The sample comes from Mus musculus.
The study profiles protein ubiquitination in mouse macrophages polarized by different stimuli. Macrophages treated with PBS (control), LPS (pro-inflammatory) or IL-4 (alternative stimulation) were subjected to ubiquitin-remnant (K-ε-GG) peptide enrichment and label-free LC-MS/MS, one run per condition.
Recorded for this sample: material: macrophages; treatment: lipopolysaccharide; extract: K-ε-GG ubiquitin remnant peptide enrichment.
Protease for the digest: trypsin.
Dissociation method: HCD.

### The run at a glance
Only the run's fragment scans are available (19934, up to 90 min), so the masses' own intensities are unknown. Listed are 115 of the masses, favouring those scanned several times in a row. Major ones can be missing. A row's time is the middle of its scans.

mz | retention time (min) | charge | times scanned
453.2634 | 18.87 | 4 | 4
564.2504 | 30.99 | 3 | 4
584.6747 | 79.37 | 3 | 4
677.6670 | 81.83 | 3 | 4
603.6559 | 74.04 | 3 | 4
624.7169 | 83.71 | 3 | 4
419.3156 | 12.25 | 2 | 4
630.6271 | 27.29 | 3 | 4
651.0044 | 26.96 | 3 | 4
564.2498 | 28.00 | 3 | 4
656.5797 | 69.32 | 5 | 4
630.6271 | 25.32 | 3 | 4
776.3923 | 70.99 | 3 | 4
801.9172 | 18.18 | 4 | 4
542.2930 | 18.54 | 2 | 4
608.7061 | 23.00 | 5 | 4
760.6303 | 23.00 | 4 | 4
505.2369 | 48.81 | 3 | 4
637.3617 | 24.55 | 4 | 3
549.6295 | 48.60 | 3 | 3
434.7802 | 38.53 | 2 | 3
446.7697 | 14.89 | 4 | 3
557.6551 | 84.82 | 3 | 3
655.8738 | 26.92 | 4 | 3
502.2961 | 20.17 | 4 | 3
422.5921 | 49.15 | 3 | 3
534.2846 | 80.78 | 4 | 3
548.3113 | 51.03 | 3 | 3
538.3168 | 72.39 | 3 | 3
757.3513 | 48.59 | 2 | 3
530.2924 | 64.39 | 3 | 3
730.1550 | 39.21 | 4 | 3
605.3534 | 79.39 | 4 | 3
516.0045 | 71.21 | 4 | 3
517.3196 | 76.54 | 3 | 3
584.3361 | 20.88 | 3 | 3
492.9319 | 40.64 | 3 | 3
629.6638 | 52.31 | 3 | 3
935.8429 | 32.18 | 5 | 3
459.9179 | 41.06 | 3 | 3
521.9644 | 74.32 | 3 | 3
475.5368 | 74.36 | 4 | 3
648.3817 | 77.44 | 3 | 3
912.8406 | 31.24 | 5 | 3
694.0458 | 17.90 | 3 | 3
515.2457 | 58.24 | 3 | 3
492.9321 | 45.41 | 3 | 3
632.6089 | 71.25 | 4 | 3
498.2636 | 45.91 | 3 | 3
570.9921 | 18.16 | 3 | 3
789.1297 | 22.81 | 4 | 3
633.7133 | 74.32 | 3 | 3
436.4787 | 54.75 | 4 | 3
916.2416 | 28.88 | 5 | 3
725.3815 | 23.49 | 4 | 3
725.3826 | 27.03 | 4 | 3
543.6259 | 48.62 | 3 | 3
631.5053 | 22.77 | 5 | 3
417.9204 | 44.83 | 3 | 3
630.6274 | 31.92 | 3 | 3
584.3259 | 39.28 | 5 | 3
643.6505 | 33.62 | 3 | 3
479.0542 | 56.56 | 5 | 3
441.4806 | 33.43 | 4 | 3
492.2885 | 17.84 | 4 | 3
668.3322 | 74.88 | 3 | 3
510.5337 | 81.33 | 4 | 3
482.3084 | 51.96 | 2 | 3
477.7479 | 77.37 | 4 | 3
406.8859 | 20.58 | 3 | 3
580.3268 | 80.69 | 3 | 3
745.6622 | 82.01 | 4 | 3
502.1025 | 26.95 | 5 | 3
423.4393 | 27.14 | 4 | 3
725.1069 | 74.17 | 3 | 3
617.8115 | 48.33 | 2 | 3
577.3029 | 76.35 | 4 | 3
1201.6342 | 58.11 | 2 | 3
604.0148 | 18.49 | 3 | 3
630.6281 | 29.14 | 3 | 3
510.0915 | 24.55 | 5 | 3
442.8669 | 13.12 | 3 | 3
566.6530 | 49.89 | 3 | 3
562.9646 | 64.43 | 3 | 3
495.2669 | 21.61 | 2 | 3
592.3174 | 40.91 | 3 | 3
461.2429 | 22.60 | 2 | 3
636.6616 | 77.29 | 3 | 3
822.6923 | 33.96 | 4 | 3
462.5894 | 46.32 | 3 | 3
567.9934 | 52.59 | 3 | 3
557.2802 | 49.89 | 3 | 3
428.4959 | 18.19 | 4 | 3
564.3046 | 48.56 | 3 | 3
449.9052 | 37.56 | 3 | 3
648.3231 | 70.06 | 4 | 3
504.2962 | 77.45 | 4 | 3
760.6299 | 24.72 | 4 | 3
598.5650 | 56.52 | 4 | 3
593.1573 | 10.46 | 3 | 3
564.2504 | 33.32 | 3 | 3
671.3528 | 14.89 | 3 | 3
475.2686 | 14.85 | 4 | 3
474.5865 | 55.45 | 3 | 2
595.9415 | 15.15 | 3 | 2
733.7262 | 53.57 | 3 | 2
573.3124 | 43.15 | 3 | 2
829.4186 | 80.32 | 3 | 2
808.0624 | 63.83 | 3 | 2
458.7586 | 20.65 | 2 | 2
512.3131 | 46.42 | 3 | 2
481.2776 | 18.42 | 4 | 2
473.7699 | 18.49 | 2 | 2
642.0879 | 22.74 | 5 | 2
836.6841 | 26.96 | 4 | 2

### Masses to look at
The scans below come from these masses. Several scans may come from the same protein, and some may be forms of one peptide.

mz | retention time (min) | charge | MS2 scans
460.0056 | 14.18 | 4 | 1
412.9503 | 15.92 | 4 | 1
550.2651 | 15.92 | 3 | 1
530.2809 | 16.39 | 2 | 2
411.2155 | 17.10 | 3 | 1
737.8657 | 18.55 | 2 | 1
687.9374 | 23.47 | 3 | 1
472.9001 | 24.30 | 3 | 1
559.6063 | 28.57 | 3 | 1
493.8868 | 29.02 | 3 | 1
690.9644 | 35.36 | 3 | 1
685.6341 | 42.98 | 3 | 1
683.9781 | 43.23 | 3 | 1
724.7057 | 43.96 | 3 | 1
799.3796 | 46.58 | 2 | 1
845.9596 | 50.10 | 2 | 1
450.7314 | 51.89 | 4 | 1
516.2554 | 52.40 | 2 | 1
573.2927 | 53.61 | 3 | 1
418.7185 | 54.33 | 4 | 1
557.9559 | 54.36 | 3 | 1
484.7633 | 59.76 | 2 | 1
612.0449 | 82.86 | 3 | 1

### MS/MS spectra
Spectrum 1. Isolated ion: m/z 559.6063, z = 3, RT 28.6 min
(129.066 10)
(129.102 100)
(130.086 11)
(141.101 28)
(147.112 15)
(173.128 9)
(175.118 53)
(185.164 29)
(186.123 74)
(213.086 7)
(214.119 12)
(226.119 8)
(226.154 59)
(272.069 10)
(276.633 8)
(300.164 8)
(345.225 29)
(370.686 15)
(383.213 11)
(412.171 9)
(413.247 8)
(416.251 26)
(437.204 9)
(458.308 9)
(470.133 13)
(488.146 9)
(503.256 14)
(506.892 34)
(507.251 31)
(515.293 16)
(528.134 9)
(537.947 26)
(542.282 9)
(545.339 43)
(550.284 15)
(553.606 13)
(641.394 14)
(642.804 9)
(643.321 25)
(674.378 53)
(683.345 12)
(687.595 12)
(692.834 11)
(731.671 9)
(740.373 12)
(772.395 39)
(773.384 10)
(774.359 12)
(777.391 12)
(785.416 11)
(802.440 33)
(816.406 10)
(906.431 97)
Identified fragments: {"175.118": "y1", "272.069": "b2-NH3", "345.225": "y3", "458.308": "y4", "488.146": "b4-NH3", "545.339": "y5", "553.606": "parent-H2O+++", "674.378": "y6", "785.416": "y7-NH3", "802.440": "y7"}
Peptide candidates:
1. QC[+57.0215]DTAGK[+114.0429]QESIAVR | probable
From: Tether containing UBX domain for GLUT4 (Aspscr1, Q8VBT9)

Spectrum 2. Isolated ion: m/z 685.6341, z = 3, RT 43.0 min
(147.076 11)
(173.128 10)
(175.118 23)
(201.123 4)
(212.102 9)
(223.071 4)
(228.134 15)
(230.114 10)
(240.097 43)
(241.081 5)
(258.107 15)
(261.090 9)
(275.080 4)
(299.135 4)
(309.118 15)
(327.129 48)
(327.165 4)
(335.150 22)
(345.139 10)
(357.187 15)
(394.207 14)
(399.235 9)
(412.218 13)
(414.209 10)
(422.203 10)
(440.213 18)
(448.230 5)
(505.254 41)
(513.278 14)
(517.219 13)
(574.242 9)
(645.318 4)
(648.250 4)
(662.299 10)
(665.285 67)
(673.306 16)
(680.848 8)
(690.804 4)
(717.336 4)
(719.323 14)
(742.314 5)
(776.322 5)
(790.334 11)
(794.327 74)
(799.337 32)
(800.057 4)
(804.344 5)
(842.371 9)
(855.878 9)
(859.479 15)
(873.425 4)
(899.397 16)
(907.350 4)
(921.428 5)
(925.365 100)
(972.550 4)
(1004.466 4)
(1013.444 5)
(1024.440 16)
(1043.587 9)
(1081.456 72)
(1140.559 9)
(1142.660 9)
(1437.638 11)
Identified fragments: {"173.128": "int(SL-CO)", "175.118": "y1", "201.123": "int(SL)", "230.114": "a2", "240.097": "b2-H2O", "241.081": "b2-NH3", "258.107": "b2", "261.090": "int(ME)", "275.080": "int(C[+57.0215]GG)", "327.129": "b3-H2O", "335.150": "y2", "345.139": "b3", "357.187": "int(GGK[+114.0429])", "399.235": "int(K[+114.0429]GV)", "414.209": "int(GGK[+114.0429]G)", "440.213": "b4-H2O", "448.230": "y3", "505.254": "y4", "517.219": "int(C[+57.0215]GGK[+114.0429])", "648.250": "y5-NH3", "662.299": "y10++", "665.285": "y5", "690.804": "y11++", "719.323": "y12++", "776.322": "y6-H2O", "790.334": "y13-H2O++", "794.327": "y6", "799.337": "y13++", "855.878": "y14++", "899.397": "y15++", "907.350": "y7-H2O", "925.365": "y7", "1013.444": "b9-H2O", "1024.440": "y8", "1081.456": "y9", "1437.638": "y12"}
Peptide candidates:
1. EQSLC[+57.0215]GGK[+114.0429]GVMEC[+57.0215]GIC[+57.0215]R | confident
From: Integrin beta-2 (Itgb2, P11835)

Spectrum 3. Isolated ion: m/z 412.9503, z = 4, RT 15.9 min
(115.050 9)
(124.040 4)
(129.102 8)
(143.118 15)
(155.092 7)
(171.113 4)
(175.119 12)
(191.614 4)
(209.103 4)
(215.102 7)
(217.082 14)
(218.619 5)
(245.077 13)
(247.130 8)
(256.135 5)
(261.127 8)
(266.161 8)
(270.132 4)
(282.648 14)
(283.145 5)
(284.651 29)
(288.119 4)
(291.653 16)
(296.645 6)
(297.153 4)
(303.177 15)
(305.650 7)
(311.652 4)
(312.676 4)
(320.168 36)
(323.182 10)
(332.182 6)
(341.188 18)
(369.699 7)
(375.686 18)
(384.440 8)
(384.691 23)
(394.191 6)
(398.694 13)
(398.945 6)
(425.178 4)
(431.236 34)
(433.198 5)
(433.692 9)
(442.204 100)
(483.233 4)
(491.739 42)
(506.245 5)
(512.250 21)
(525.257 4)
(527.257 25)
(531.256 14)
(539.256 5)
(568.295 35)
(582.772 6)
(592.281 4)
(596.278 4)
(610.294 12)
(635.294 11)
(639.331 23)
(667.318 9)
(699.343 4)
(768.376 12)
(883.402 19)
Identified fragments: {"143.118": "int(AV-CO)", "171.113": "int(AV)", "175.119": "y1", "209.103": "int(AH)", "215.102": "int(VD)", "217.082": "int(SE)", "245.077": "int(DE)", "256.135": "b6+++", "284.651": "y4++", "288.119": "int(SEA)", "303.177": "y2", "320.168": "y5++", "375.686": "y6-H2O++", "384.691": "y6++", "431.236": "y3", "433.198": "y7-H2O++", "433.692": "y7-NH3++", "442.204": "y7++", "491.739": "y8++", "527.257": "y9++", "568.295": "y4", "582.772": "y10-H2O++", "596.278": "b4", "635.294": "y11++", "639.331": "y5", "667.318": "b5", "768.376": "y6", "883.402": "y7"}
Peptide candidates:
1. HK[+114.0429]SEAVDEAHQQR | confident
From: H-2 class I histocompatibility antigen, D-37 alpha chain (H2-T23, P06339)

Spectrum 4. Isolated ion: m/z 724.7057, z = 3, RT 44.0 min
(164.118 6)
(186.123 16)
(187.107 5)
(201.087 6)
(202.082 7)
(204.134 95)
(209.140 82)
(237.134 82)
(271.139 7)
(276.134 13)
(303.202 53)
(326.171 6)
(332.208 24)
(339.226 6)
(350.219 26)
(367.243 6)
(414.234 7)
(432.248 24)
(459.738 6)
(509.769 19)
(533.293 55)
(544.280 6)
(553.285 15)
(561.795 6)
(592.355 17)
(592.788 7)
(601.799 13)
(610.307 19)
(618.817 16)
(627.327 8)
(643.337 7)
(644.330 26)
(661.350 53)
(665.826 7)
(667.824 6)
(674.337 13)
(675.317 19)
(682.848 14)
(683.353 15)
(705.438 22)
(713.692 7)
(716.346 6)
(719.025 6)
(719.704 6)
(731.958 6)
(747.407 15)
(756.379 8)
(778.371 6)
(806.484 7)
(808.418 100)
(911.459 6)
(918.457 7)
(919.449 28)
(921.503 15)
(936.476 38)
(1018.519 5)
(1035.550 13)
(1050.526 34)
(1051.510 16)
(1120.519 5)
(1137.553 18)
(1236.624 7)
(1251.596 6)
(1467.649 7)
Identified fragments: {"186.123": "y2-H2O", "187.107": "y2-NH3", "202.082": "int(NS)", "204.134": "y2", "209.140": "a2", "237.134": "b2", "276.134": "int(QF)", "303.202": "y3", "332.208": "b3-H2O", "350.219": "b3", "414.234": "y4-H2O", "432.248": "y4", "459.738": "y8-H2O++", "509.769": "b8-NH3++", "533.293": "y5", "553.285": "b9-NH3++", "561.795": "b9++", "592.355": "b4", "610.307": "b10-NH3++", "618.817": "b10++", "643.337": "y6-H2O", "644.330": "y6-NH3", "661.350": "y6", "674.337": "b11-NH3++", "682.848": "b11++", "683.353": "b11++ isotope", "705.438": "b5", "719.025": "parent-NH3+++", "756.379": "b12++", "806.484": "b6", "808.418": "y7", "918.457": "y8-H2O", "919.449": "y8-NH3", "921.503": "b7", "936.476": "y8", "1018.519": "b8-NH3", "1035.550": "b8", "1050.526": "y9", "1120.519": "y10-NH3", "1137.553": "y10", "1236.624": "b10", "1251.596": "y11", "1467.649": "y13"}
Peptide candidates:
1. HVLK[+114.0429]LTDNSNQFQTEVGK | confident
From: Integrin beta-2 (Itgb2, P11835)

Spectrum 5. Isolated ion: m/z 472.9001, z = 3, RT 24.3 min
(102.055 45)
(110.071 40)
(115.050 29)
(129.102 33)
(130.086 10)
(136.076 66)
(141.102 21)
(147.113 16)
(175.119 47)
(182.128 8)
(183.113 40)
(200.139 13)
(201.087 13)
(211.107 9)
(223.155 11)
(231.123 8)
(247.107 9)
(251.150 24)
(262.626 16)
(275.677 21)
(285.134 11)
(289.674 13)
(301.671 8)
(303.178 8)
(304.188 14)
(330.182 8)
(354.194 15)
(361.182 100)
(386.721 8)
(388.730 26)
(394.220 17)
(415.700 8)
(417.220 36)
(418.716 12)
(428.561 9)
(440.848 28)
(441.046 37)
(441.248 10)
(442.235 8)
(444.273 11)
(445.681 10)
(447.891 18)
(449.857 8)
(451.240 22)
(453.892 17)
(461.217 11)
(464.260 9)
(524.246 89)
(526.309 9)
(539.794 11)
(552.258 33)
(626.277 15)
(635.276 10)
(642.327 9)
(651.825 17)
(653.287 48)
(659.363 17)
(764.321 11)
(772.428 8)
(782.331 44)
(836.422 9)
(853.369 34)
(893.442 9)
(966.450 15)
Identified fragments: {"102.055": "Imm-E", "110.071": "Imm-H", "136.076": "Imm-Y", "175.119": "y1", "201.087": "int(AE)", "223.155": "int(HL-CO)", "251.150": "int(HL)", "262.626": "y4++", "361.182": "y3", "451.240": "b3", "524.246": "y4", "552.258": "y9++", "635.276": "y5-H2O", "653.287": "y5", "764.321": "y6-H2O", "782.331": "y6", "853.369": "y7", "893.442": "b7", "966.450": "y8"}
Peptide candidates:
1. AK[+114.0429]HLAEEYGER | confident
From: WD repeat-containing protein 44 (Wdr44, Q6NVE8)

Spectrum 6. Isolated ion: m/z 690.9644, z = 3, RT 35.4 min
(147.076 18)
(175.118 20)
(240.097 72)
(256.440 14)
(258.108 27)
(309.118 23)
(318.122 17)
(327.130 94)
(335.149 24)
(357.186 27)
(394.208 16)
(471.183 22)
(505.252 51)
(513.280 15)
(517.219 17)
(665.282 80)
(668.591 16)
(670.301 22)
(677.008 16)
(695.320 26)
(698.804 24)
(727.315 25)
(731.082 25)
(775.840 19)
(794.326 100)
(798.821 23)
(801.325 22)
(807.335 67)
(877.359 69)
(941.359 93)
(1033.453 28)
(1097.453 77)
Relative to scan 2, this peptide measures about 15.99 Da heavier. Shared peaks include scan 2's b2, y1, y2, y4, y5 and y6. Shifted by that mass, divided by the ion's charge: that scan's y7 to 941.359, y9 to 1097.453, y10++ to 670.301, y11++ to 698.804, y12++ to 727.315.
Identified fragments: {"175.118": "y1", "240.097": "b2-H2O", "258.108": "b2", "318.122": "y2-NH3", "327.130": "b3-H2O", "335.149": "y2", "357.186": "int(GGK[+114.0429])", "471.183": "y7++", "505.252": "y4", "517.219": "int(C[+57.0215]GGK[+114.0429])", "665.282": "y5", "670.301": "y10++", "695.320": "y12-CH4SO++", "698.804": "y11++", "727.315": "y12++", "794.326": "y6", "798.821": "y13-NH3++", "807.335": "y13++", "877.359": "y7-CH4SO", "941.359": "y7", "1033.453": "y9-CH4SO", "1097.453": "y9"}
Peptide candidates:
1. EQSLC[+57.0215]GGK[+114.0429]GVM[+15.9949]EC[+57.0215]GIC[+57.0215]R | confident
From: Integrin beta-2 (Itgb2, P11835)

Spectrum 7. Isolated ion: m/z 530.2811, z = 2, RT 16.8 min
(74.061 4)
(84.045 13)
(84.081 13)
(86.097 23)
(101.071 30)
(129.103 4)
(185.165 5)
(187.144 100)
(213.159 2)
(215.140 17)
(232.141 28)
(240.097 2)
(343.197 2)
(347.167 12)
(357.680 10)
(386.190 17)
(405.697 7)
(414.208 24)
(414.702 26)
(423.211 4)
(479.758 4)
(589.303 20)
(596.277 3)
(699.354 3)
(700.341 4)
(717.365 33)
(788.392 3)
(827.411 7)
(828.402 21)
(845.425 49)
Identified fragments: {"74.061": "a1", "84.045": "Imm-Q-NH3", "86.097": "Imm-L/I", "101.071": "Imm-Q", "187.144": "a2", "215.140": "b2", "232.141": "y2", "343.197": "b3", "347.167": "y3", "414.208": "y6-H2O++", "414.702": "y6-NH3++", "423.211": "y6++", "479.758": "y7++", "589.303": "y4", "699.354": "y5-H2O", "700.341": "y5-NH3", "717.365": "y5", "827.411": "y6-H2O", "828.402": "y6-NH3", "845.425": "y6"}
Peptide candidates:
1. TLQQK[+114.0429]DGR | confident
From: Integrin beta-2 (Itgb2, P11835)

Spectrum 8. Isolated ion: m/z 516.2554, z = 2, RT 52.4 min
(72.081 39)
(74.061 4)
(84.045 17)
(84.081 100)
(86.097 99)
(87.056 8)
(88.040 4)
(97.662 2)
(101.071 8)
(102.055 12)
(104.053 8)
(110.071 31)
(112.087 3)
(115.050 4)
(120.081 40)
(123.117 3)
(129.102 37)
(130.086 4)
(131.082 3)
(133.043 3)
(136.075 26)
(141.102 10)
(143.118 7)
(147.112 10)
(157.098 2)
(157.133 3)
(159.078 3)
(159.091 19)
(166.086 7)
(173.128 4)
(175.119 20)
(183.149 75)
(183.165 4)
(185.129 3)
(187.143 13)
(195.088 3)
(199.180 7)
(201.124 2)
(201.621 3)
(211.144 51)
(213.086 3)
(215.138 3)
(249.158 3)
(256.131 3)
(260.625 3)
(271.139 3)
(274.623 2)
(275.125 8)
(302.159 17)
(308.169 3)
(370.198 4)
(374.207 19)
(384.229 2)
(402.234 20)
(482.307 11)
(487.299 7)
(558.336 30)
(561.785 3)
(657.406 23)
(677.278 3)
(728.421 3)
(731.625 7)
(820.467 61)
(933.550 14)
Identified fragments: no ion series assigned
Peptide candidates: none found

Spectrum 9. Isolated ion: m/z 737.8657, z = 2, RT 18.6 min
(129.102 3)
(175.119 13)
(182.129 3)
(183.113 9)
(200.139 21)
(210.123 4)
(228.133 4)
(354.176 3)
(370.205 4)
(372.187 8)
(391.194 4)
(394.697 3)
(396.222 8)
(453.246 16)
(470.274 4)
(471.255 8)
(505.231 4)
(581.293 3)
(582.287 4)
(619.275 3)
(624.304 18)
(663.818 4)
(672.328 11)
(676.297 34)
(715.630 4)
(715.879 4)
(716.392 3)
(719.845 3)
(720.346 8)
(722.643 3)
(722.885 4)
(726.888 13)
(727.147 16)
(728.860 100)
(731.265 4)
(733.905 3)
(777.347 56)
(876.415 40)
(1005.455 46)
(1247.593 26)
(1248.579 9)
Identified fragments: {"175.119": "y1", "200.139": "a2", "210.123": "b2-H2O", "228.133": "b2", "354.176": "int(K[+114.0429]E-H2O)", "372.187": "int(K[+114.0429]E)", "391.194": "y3", "453.246": "b3-NH3", "470.274": "b3", "471.255": "int(VK[+114.0429]E)", "505.231": "y4", "581.293": "b4-H2O", "582.287": "b4-NH3", "619.275": "y5", "624.304": "y10++", "676.297": "y6", "728.860": "parent-H2O++", "777.347": "y7", "876.415": "y8", "1005.455": "y9", "1247.593": "y10"}
Peptide candidates:
1. QVK[+114.0429]EVTGNNSER | confident
From: FERM domain-containing protein 8 (Frmd8, Q3UFK8)

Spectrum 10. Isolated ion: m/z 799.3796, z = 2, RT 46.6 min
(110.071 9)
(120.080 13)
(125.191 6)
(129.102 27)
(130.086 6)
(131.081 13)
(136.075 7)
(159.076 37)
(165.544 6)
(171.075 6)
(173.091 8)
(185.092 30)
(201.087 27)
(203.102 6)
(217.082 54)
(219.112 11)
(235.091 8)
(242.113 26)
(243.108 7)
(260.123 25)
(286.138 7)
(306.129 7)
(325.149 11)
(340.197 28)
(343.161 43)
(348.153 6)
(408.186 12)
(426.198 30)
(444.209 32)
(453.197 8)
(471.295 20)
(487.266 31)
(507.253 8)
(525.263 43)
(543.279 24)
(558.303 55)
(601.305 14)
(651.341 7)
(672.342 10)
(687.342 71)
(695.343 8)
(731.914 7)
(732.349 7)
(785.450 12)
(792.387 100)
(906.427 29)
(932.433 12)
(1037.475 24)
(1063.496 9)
Identified fragments: {"120.080": "Imm-F", "131.081": "a2", "159.076": "b2", "173.091": "int(AT)", "185.092": "int(TT-H2O)", "201.087": "int(AE)", "203.102": "int(TT)", "217.082": "y2-H2O", "219.112": "int(FA)", "235.091": "y2", "242.113": "b3-H2O", "260.123": "b3", "306.129": "y3", "340.197": "int(PK[+114.0429])", "343.161": "b4-H2O", "348.153": "int(FAE)", "444.209": "b5-H2O", "453.197": "y4", "487.266": "int(PK[+114.0429]F)", "543.279": "b6-H2O", "558.303": "int(PK[+114.0429]FA)", "601.305": "int(NPK[+114.0429]F)", "687.342": "int(PK[+114.0429]FAE)", "792.387": "y6", "906.427": "y7", "1037.475": "y8"}
Peptide candidates:
1. SATTTVMNPK[+114.0429]FAES | confident
From: Integrin beta-2 (Itgb2, P11835)

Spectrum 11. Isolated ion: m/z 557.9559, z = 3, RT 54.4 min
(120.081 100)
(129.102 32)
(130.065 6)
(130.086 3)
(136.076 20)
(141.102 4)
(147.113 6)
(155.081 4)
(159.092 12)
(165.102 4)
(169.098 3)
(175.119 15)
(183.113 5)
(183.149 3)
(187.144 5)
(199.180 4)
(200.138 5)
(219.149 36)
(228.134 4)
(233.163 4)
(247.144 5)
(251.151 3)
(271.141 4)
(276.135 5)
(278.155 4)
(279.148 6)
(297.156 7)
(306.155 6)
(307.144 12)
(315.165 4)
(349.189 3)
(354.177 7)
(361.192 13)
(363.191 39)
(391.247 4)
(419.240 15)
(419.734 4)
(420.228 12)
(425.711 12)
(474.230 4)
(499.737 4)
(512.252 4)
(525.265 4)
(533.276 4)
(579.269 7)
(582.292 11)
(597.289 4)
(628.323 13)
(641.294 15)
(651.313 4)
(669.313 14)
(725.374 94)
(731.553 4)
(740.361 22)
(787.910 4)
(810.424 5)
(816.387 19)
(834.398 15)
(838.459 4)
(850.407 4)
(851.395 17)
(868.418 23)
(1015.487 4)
Identified fragments: {"120.081": "Imm-F", "129.102": "y1-H2O", "130.086": "y1-NH3", "141.102": "int(PA-CO)", "147.113": "y1", "169.098": "int(PA)", "251.151": "int(HL)", "279.148": "y4++", "306.155": "y5-NH3++", "307.144": "y2", "354.177": "b2-H2O", "363.191": "y6++", "419.240": "int(LPAH)", "419.734": "y7++", "420.228": "y3", "579.269": "int(PAHLC[+57.0215])", "582.292": "b4-H2O", "628.323": "y5", "669.313": "b5-H2O", "725.374": "y6", "816.387": "b6-H2O", "834.398": "b6", "838.459": "y7"}
Peptide candidates:
1. EK[+114.0429]LDSFLPAHLC[+57.0215]K | confident
From: FERM domain-containing protein 8 (Frmd8, Q3UFK8)

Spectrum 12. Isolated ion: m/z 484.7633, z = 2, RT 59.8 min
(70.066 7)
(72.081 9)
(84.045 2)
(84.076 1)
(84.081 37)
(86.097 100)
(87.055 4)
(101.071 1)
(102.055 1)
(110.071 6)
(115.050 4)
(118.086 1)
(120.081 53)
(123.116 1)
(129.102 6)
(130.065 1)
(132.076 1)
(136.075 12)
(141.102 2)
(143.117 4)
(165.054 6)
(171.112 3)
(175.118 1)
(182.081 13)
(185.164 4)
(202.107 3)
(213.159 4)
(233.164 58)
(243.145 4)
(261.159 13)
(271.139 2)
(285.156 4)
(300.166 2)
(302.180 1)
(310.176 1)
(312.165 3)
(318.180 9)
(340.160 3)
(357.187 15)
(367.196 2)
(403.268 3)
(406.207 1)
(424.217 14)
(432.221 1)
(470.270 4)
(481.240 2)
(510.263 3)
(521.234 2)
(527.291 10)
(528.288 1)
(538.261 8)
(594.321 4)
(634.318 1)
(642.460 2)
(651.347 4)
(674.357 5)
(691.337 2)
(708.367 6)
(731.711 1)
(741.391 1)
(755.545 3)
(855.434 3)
Identified fragments: {"86.097": "Imm-L/I", "87.055": "Imm-N", "120.081": "Imm-F", "136.075": "Imm-Y", "143.117": "int(GI-CO)", "171.112": "int(GI)", "182.081": "y1", "233.164": "a2", "261.159": "b2", "285.156": "int(GIN)", "318.180": "b3", "357.187": "int(NK[+114.0429])", "406.207": "y2-H2O", "424.217": "y2", "432.221": "int(FGIN)", "470.270": "int(INK[+114.0429])", "521.234": "y3-NH3", "527.291": "b5-H2O", "538.261": "y3", "634.318": "y4-NH3", "651.347": "y4", "691.337": "y5-NH3", "708.367": "y5", "855.434": "y6"}
Peptide candidates:
1. IFGINK[+114.0429]Y | possible
2. LFGINK[+114.0429]Y | possible
From: ORM1-like protein 2 (Ormdl2, Q9CQZ0) (or a close relative)

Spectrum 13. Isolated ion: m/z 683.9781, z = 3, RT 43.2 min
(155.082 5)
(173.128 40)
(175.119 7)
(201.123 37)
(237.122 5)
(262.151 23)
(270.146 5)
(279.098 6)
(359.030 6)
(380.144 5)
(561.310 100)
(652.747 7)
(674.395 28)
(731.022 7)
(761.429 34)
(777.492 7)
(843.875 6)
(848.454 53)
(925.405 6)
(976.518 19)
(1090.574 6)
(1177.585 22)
Identified fragments: {"173.128": "a2", "175.119": "y1", "201.123": "b2", "262.151": "y2", "279.098": "int(YD)", "380.144": "int(TYD)", "561.310": "y4", "674.395": "y5", "761.429": "y6", "843.875": "y15++", "848.454": "y7", "925.405": "y16++", "976.518": "y9", "1090.574": "y10", "1177.585": "y11"}
Peptide candidates:
1. VTYDSFC[+57.0215]SNGASSIGK[+114.0429]SR | confident
From: Integrin beta-2 (Itgb2, P11835)

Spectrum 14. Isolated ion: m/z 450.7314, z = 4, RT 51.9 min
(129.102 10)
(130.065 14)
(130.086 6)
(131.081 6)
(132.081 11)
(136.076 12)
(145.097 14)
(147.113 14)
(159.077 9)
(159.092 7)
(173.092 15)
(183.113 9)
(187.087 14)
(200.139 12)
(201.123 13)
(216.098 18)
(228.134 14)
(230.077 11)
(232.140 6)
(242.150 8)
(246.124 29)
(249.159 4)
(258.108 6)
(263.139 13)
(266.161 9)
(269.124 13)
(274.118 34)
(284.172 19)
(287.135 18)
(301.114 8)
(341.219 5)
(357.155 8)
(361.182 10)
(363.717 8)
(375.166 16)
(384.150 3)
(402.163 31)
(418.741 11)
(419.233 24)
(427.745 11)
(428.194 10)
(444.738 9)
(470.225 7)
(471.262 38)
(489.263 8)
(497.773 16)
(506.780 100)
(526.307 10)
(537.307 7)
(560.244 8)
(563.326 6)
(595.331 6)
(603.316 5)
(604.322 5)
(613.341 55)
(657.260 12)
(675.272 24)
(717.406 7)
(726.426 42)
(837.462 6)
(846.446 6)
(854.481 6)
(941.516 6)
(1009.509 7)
Identified fragments: {"129.102": "y1-H2O", "130.086": "y1-NH3", "131.081": "int(AS-CO)", "145.097": "int(TA-CO)", "147.113": "y1", "159.077": "int(AS)", "159.092": "Imm-W", "173.092": "int(TA)", "183.113": "int(IS-H2O)", "201.123": "int(IS)", "216.098": "int(SQ)", "230.077": "int(ND)", "242.150": "int(QI)", "246.124": "a2", "266.161": "y2-H2O", "269.124": "int(TAN-H2O)", "274.118": "b2", "284.172": "y2", "287.135": "int(TAN)", "301.114": "int(AND)", "357.155": "b3-H2O", "363.717": "y5++", "375.166": "b3", "402.163": "int(TAND)", "418.741": "y6-H2O++", "419.233": "y6-NH3++", "427.745": "y6++", "428.194": "b4-H2O", "471.262": "y7++", "497.773": "y8-H2O++", "506.780": "y8++", "526.307": "y3", "560.244": "b5", "563.326": "y9++", "595.331": "y4-H2O", "613.341": "y4", "657.260": "b6-H2O", "675.272": "b6", "726.426": "y5", "837.462": "y6-NH3", "854.481": "y6", "941.516": "y7"}
Peptide candidates:
1. SWTANDIASQISK[+114.0429]HK | confident
From: H-2 class I histocompatibility antigen, D-37 alpha chain (H2-T23, P06339)

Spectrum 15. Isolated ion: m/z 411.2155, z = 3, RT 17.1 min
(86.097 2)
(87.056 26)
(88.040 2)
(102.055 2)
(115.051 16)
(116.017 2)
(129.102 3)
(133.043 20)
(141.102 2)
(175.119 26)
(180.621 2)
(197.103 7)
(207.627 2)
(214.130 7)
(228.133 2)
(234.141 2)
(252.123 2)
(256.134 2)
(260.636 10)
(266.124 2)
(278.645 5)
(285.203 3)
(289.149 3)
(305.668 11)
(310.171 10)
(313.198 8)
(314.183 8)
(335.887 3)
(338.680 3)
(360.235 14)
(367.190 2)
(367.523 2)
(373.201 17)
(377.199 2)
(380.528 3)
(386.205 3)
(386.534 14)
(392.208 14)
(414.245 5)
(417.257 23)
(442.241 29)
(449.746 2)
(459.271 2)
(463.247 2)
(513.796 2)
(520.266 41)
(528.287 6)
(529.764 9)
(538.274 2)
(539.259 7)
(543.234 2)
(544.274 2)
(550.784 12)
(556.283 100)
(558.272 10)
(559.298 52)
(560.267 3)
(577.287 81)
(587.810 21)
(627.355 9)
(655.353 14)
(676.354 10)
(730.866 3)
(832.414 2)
Identified fragments: {"87.056": "Imm-N", "102.055": "Imm-E", "133.043": "Imm-C(cam)", "175.119": "y1", "197.103": "b2-NH3", "214.130": "b2", "278.645": "b5++", "285.203": "a3", "289.149": "y3++", "313.198": "b3", "338.680": "y4++", "392.208": "y8+++", "414.245": "a4", "417.257": "y2", "442.241": "b4", "528.287": "a5", "538.274": "b5-H2O", "539.259": "b5-NH3", "556.283": "b5", "577.287": "y3", "587.810": "y8++", "627.355": "a6", "655.353": "b6", "676.354": "y4"}
Peptide candidates:
1. GRVENVC[+57.0215]K[+114.0429]R | confident
From: Diphthine--ammonia ligase (Dph6, Q9CQ28)

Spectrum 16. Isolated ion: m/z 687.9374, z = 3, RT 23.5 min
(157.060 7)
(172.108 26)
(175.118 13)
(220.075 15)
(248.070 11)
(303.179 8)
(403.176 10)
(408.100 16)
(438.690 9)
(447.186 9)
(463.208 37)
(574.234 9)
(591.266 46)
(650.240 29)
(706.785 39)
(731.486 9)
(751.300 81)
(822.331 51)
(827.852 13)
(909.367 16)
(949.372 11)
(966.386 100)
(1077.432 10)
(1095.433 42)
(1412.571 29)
Identified fragments: {"175.118": "y1", "220.075": "a2", "248.070": "b2", "303.179": "y2", "403.176": "int(C[+57.0215]K[+114.0429])", "408.100": "b3", "447.186": "int(PGYE)", "463.208": "y3", "574.234": "y4-NH3", "591.266": "y4", "650.240": "b4", "706.785": "y12++", "751.300": "y5", "822.331": "y6", "827.852": "y13++", "909.367": "y7", "949.372": "b7-H2O", "966.386": "y8", "1077.432": "y9-H2O", "1095.433": "y9", "1412.571": "y12"}
Peptide candidates:
1. C[+57.0215]SC[+57.0215]K[+114.0429]PGYEGSAC[+57.0215]QC[+57.0215]QR | confident
From: Integrin beta-2 (Itgb2, P11835)

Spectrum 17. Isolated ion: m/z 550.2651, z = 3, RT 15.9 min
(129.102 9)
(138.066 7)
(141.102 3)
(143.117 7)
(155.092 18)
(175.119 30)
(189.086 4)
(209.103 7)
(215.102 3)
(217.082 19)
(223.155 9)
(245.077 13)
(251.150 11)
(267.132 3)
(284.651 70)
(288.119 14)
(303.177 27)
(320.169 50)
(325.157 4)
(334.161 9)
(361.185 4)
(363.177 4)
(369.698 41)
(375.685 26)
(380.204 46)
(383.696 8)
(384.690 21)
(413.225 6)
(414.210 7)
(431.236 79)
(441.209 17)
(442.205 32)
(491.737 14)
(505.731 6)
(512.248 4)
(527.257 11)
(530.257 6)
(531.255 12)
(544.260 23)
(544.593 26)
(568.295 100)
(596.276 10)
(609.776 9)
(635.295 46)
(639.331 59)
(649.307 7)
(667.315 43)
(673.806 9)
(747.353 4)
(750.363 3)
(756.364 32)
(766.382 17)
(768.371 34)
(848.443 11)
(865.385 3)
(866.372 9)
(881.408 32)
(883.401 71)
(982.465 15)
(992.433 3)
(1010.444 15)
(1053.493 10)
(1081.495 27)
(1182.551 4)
The same neutral mass as scan 3, in a different charge state and at about the same time. Recurring here: scan 3's y5++, y6, y6++, y7, y7++, y8++, y9++ and y11++.
Identified fragments: {"175.119": "y1", "189.086": "int(SE-CO)", "209.103": "int(AH)", "215.102": "int(VD)", "217.082": "int(SE)", "245.077": "int(DE)", "284.651": "y4++", "288.119": "int(SEA)", "303.177": "y2", "320.169": "y5++", "325.157": "b5-H2O++", "334.161": "b5++", "363.177": "b2-NH3", "375.685": "y6-H2O++", "380.204": "b2", "383.696": "b6++", "384.690": "y6++", "413.225": "y3-H2O", "414.210": "y3-NH3", "431.236": "y3", "441.209": "b7++", "442.205": "y7++", "491.737": "y8++", "505.731": "b8++", "527.257": "y9++", "530.257": "int(K[+114.0429]SEA)", "544.260": "parent-H2O+++", "544.593": "parent-NH3+++", "568.295": "y4", "596.276": "b4", "609.776": "b10++", "635.295": "y11++", "639.331": "y5", "649.307": "b5-H2O", "667.315": "b5", "673.806": "b11++", "747.353": "y12-H2O++", "750.363": "y6-H2O", "756.364": "y12++", "766.382": "b6", "768.371": "y6", "865.385": "y7-H2O", "866.372": "y7-NH3", "881.408": "b7", "883.401": "y7", "982.465": "y8", "992.433": "b8-H2O", "1010.444": "b8", "1053.493": "a9", "1081.495": "b9", "1182.551": "y10"}
Peptide candidates:
1. HK[+114.0429]SEAVDEAHQQR | confident
From: H-2 class I histocompatibility antigen, D-37 alpha chain (H2-T23, P06339)

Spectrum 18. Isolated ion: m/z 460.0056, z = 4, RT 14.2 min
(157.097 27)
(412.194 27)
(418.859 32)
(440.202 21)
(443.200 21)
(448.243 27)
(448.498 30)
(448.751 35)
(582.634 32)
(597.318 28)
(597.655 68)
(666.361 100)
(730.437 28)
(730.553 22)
Identified fragments: no ion series assigned
Peptide candidates: no confident match

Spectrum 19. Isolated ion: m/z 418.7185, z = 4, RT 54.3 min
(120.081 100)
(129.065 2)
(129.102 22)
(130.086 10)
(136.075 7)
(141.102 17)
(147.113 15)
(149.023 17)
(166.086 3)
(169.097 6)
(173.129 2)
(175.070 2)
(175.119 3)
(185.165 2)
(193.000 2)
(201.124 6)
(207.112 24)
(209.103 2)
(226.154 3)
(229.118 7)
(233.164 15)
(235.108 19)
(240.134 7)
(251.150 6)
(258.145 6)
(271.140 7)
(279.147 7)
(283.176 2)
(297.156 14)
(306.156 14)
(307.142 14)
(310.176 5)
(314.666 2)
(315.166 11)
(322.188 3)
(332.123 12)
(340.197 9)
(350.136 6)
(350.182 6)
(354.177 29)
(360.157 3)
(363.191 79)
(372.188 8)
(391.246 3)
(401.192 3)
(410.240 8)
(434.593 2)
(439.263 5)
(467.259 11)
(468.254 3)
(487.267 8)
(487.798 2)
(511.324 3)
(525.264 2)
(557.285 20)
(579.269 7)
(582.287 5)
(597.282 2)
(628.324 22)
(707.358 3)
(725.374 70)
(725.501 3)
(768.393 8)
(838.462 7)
The same neutral mass as scan 11, in a different charge state and at about the same time. Shared peaks include scan 11's y1, y2, y4++, y5, y6, y6++ and y7.
Identified fragments: {"120.081": "Imm-F", "129.102": "y1-H2O", "130.086": "y1-NH3", "141.102": "int(PA-CO)", "147.113": "y1", "169.097": "int(PA)", "201.124": "int(LD-CO)", "207.112": "int(SF-CO)", "209.103": "int(AH)", "229.118": "int(LD)", "235.108": "int(SF)", "251.150": "int(HL)", "279.147": "y4++", "306.156": "y5-NH3++", "307.142": "y2", "314.666": "y5++", "322.188": "int(AHL)", "332.123": "int(DSF-H2O)", "350.136": "int(DSF)", "354.177": "b2-H2O", "363.191": "y6++", "372.188": "b2", "467.259": "b3-H2O", "557.285": "y4", "579.269": "int(PAHLC[+57.0215])", "582.287": "b4-H2O", "628.324": "y5", "725.374": "y6", "838.462": "y7"}
Peptide candidates:
1. EK[+114.0429]LDSFLPAHLC[+57.0215]K | confident
From: FERM domain-containing protein 8 (Frmd8, Q3UFK8)

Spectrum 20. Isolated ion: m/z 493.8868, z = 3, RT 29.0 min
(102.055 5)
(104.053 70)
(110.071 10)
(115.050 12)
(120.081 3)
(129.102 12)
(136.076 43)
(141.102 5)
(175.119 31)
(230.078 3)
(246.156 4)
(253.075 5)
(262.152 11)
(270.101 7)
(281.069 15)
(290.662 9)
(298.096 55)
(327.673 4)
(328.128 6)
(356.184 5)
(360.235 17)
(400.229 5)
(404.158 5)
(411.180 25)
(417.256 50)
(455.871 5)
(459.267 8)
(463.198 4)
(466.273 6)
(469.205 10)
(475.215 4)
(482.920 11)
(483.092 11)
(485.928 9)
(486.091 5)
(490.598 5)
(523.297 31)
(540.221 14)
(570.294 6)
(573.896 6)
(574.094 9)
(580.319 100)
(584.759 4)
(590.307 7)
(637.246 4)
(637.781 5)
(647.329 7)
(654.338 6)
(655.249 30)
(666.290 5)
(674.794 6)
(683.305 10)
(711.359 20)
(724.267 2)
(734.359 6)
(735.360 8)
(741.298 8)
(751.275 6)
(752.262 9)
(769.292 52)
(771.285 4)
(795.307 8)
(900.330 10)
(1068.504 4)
Identified fragments: {"102.055": "Imm-E", "104.053": "Imm-M", "110.071": "Imm-H", "136.076": "Imm-Y", "175.119": "y1", "230.078": "int(DN)", "270.101": "a2", "290.662": "y3++", "298.096": "b2", "328.128": "b5++", "356.184": "y4++", "400.229": "y2-NH3", "411.180": "b3", "417.256": "y2", "540.221": "b4", "580.319": "y3", "655.249": "b5", "711.359": "y4", "741.298": "a6", "751.275": "b6-H2O", "752.262": "b6-NH3", "769.292": "b6", "900.330": "b7"}
Peptide candidates:
1. C[+57.0215]HLEDNMYK[+114.0429]R | confident
From: Integrin beta-2 (Itgb2, P11835)

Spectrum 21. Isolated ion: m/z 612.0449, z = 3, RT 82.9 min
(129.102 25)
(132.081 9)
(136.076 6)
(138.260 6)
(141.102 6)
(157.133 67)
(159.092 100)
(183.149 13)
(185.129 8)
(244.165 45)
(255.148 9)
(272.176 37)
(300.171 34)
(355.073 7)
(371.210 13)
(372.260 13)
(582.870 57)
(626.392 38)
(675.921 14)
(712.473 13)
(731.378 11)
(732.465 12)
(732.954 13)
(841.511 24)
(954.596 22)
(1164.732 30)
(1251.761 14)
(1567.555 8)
Identified fragments: {"129.102": "y1-H2O", "157.133": "a2", "159.092": "Imm-W", "185.129": "b2", "244.165": "y2", "272.176": "int(LW-CO)", "300.171": "int(LW)", "371.210": "b3", "372.260": "y3", "582.870": "y10++", "626.392": "y11++", "675.921": "y12++", "712.473": "y6", "732.465": "y13++", "841.511": "y7", "954.596": "y8", "1164.732": "y10", "1251.761": "y11"}
Peptide candidates:
1. ALWLVSPLLEVQLKPK | confident
From: FERM domain-containing protein 8 (Frmd8, Q3UFK8)

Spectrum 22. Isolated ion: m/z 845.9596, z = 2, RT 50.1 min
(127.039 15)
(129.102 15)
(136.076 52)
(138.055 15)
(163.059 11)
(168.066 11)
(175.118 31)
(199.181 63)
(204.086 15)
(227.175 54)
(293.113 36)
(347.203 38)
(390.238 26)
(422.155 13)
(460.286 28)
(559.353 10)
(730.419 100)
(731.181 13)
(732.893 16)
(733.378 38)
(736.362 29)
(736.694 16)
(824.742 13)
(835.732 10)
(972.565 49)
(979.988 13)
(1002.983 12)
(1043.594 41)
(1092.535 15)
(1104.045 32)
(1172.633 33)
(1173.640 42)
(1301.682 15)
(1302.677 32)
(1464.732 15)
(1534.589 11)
Identified fragments: {"136.076": "Imm-Y", "175.118": "y1", "199.181": "a2", "227.175": "b2", "293.113": "int(YE)", "347.203": "y3", "390.238": "b3", "422.155": "int(YEE)", "460.286": "y4", "559.353": "y5", "730.419": "y7", "972.565": "y8", "1043.594": "y9", "1172.633": "y10", "1173.640": "y10 isotope", "1301.682": "y11", "1464.732": "y12"}
Peptide candidates:
1. LLYEEAK[+114.0429]GNVLTAR | confident
From: FERM domain-containing protein 8 (Frmd8, Q3UFK8)

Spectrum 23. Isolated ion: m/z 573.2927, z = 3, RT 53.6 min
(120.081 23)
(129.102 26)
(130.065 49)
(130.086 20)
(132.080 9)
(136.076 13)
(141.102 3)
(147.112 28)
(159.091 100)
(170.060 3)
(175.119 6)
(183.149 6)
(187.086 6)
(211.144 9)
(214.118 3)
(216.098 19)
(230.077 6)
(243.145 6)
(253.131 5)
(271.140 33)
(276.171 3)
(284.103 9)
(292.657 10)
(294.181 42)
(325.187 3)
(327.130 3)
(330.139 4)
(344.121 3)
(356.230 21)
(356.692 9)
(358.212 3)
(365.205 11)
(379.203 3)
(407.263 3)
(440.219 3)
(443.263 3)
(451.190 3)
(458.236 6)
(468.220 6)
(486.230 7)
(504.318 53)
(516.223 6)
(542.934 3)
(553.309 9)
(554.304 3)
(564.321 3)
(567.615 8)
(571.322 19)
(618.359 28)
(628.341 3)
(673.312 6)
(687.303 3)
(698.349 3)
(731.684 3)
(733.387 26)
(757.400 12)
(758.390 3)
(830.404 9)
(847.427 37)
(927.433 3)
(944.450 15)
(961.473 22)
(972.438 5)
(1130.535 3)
Identified fragments: {"120.081": "Imm-F", "129.102": "y1-H2O", "130.086": "y1-NH3", "147.112": "y1", "159.091": "Imm-W", "183.149": "int(PL-CO)", "211.144": "int(PL)", "216.098": "int(SQ)", "230.077": "int(ND)", "276.171": "y2-H2O", "294.181": "y2", "325.187": "int(NPL)", "327.130": "int(DNP)", "344.121": "int(NND)", "356.230": "b2", "358.212": "int(PLF)", "379.203": "b5++", "407.263": "y3", "443.263": "b3", "458.236": "int(K[+114.0429]SQ)", "504.318": "y4", "516.223": "int(SQWN)", "553.309": "b4-H2O", "567.615": "parent-NH3+++", "571.322": "b4", "618.359": "y5", "673.312": "y11-NH3++", "733.387": "y6", "757.400": "b5", "830.404": "y7-NH3", "847.427": "y7", "944.450": "y8-NH3", "961.473": "y8"}
Peptide candidates:
1. LK[+114.0429]SQWNNDNPLFK | confident
From: Integrin beta-2 (Itgb2, P11835)

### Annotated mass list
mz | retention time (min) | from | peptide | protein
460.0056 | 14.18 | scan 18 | unknown | -
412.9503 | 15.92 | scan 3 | HK[+114.0429]SEAVDEAHQQR | H2-T23
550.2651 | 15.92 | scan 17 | HK[+114.0429]SEAVDEAHQQR | H2-T23
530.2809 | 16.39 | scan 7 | TLQQK[+114.0429]DGR | Itgb2
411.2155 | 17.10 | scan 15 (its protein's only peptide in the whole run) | GRVENVC[+57.0215]K[+114.0429]R | Dph6 (rests on one peptide)
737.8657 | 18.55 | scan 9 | QVK[+114.0429]EVTGNNSER | Frmd8
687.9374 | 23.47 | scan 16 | C[+57.0215]SC[+57.0215]K[+114.0429]PGYEGSAC[+57.0215]QC[+57.0215]QR | Itgb2
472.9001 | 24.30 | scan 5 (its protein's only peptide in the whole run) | AK[+114.0429]HLAEEYGER | Wdr44 (rests on one peptide)
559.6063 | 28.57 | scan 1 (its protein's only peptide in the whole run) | QC[+57.0215]DTAGK[+114.0429]QESIAVR | Aspscr1 (rests on one peptide)
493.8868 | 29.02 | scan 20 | C[+57.0215]HLEDNMYK[+114.0429]R | Itgb2
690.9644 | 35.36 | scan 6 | EQSLC[+57.0215]GGK[+114.0429]GVM[+15.9949]EC[+57.0215]GIC[+57.0215]R | Itgb2
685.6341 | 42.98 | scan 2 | EQSLC[+57.0215]GGK[+114.0429]GVMEC[+57.0215]GIC[+57.0215]R | Itgb2
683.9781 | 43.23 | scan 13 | VTYDSFC[+57.0215]SNGASSIGK[+114.0429]SR | Itgb2
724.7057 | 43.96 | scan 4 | HVLK[+114.0429]LTDNSNQFQTEVGK | Itgb2
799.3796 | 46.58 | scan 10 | SATTTVMNPK[+114.0429]FAES | Itgb2
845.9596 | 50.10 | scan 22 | LLYEEAK[+114.0429]GNVLTAR | Frmd8
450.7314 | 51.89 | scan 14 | SWTANDIASQISK[+114.0429]HK | H2-T23
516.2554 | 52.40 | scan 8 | unknown | -
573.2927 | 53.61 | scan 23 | LK[+114.0429]SQWNNDNPLFK | Itgb2
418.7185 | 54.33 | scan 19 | EK[+114.0429]LDSFLPAHLC[+57.0215]K | Frmd8
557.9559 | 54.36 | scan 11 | EK[+114.0429]LDSFLPAHLC[+57.0215]K | Frmd8
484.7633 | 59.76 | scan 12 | IFGINK[+114.0429]Y (I or L uncertain) | Ormdl2 (or a close relative)
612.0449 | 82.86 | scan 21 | ALWLVSPLLEVQLKPK | Frmd8

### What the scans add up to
- Scans 2, 4, 6, 7, 10, 13, 16, 20 and 23: 8 peptides of Integrin beta-2 (Itgb2, P11835). These scans cover residues 207-224, 287-296, 381-398, 456-472, 563-578, 677-684 and 745-771 of its 771 residues.
- Scans 3, 14 and 17: 2 peptides of H-2 class I histocompatibility antigen, D-37 alpha chain (H2-T23, P06339). These scans cover residues 152-177 of its 357 residues.
- Scans 9, 11, 19, 21 and 22: 4 peptides of FERM domain-containing protein 8 (Frmd8, Q3UFK8). These scans cover residues 76-91, 147-160, 195-207 and 236-247 of its 466 residues.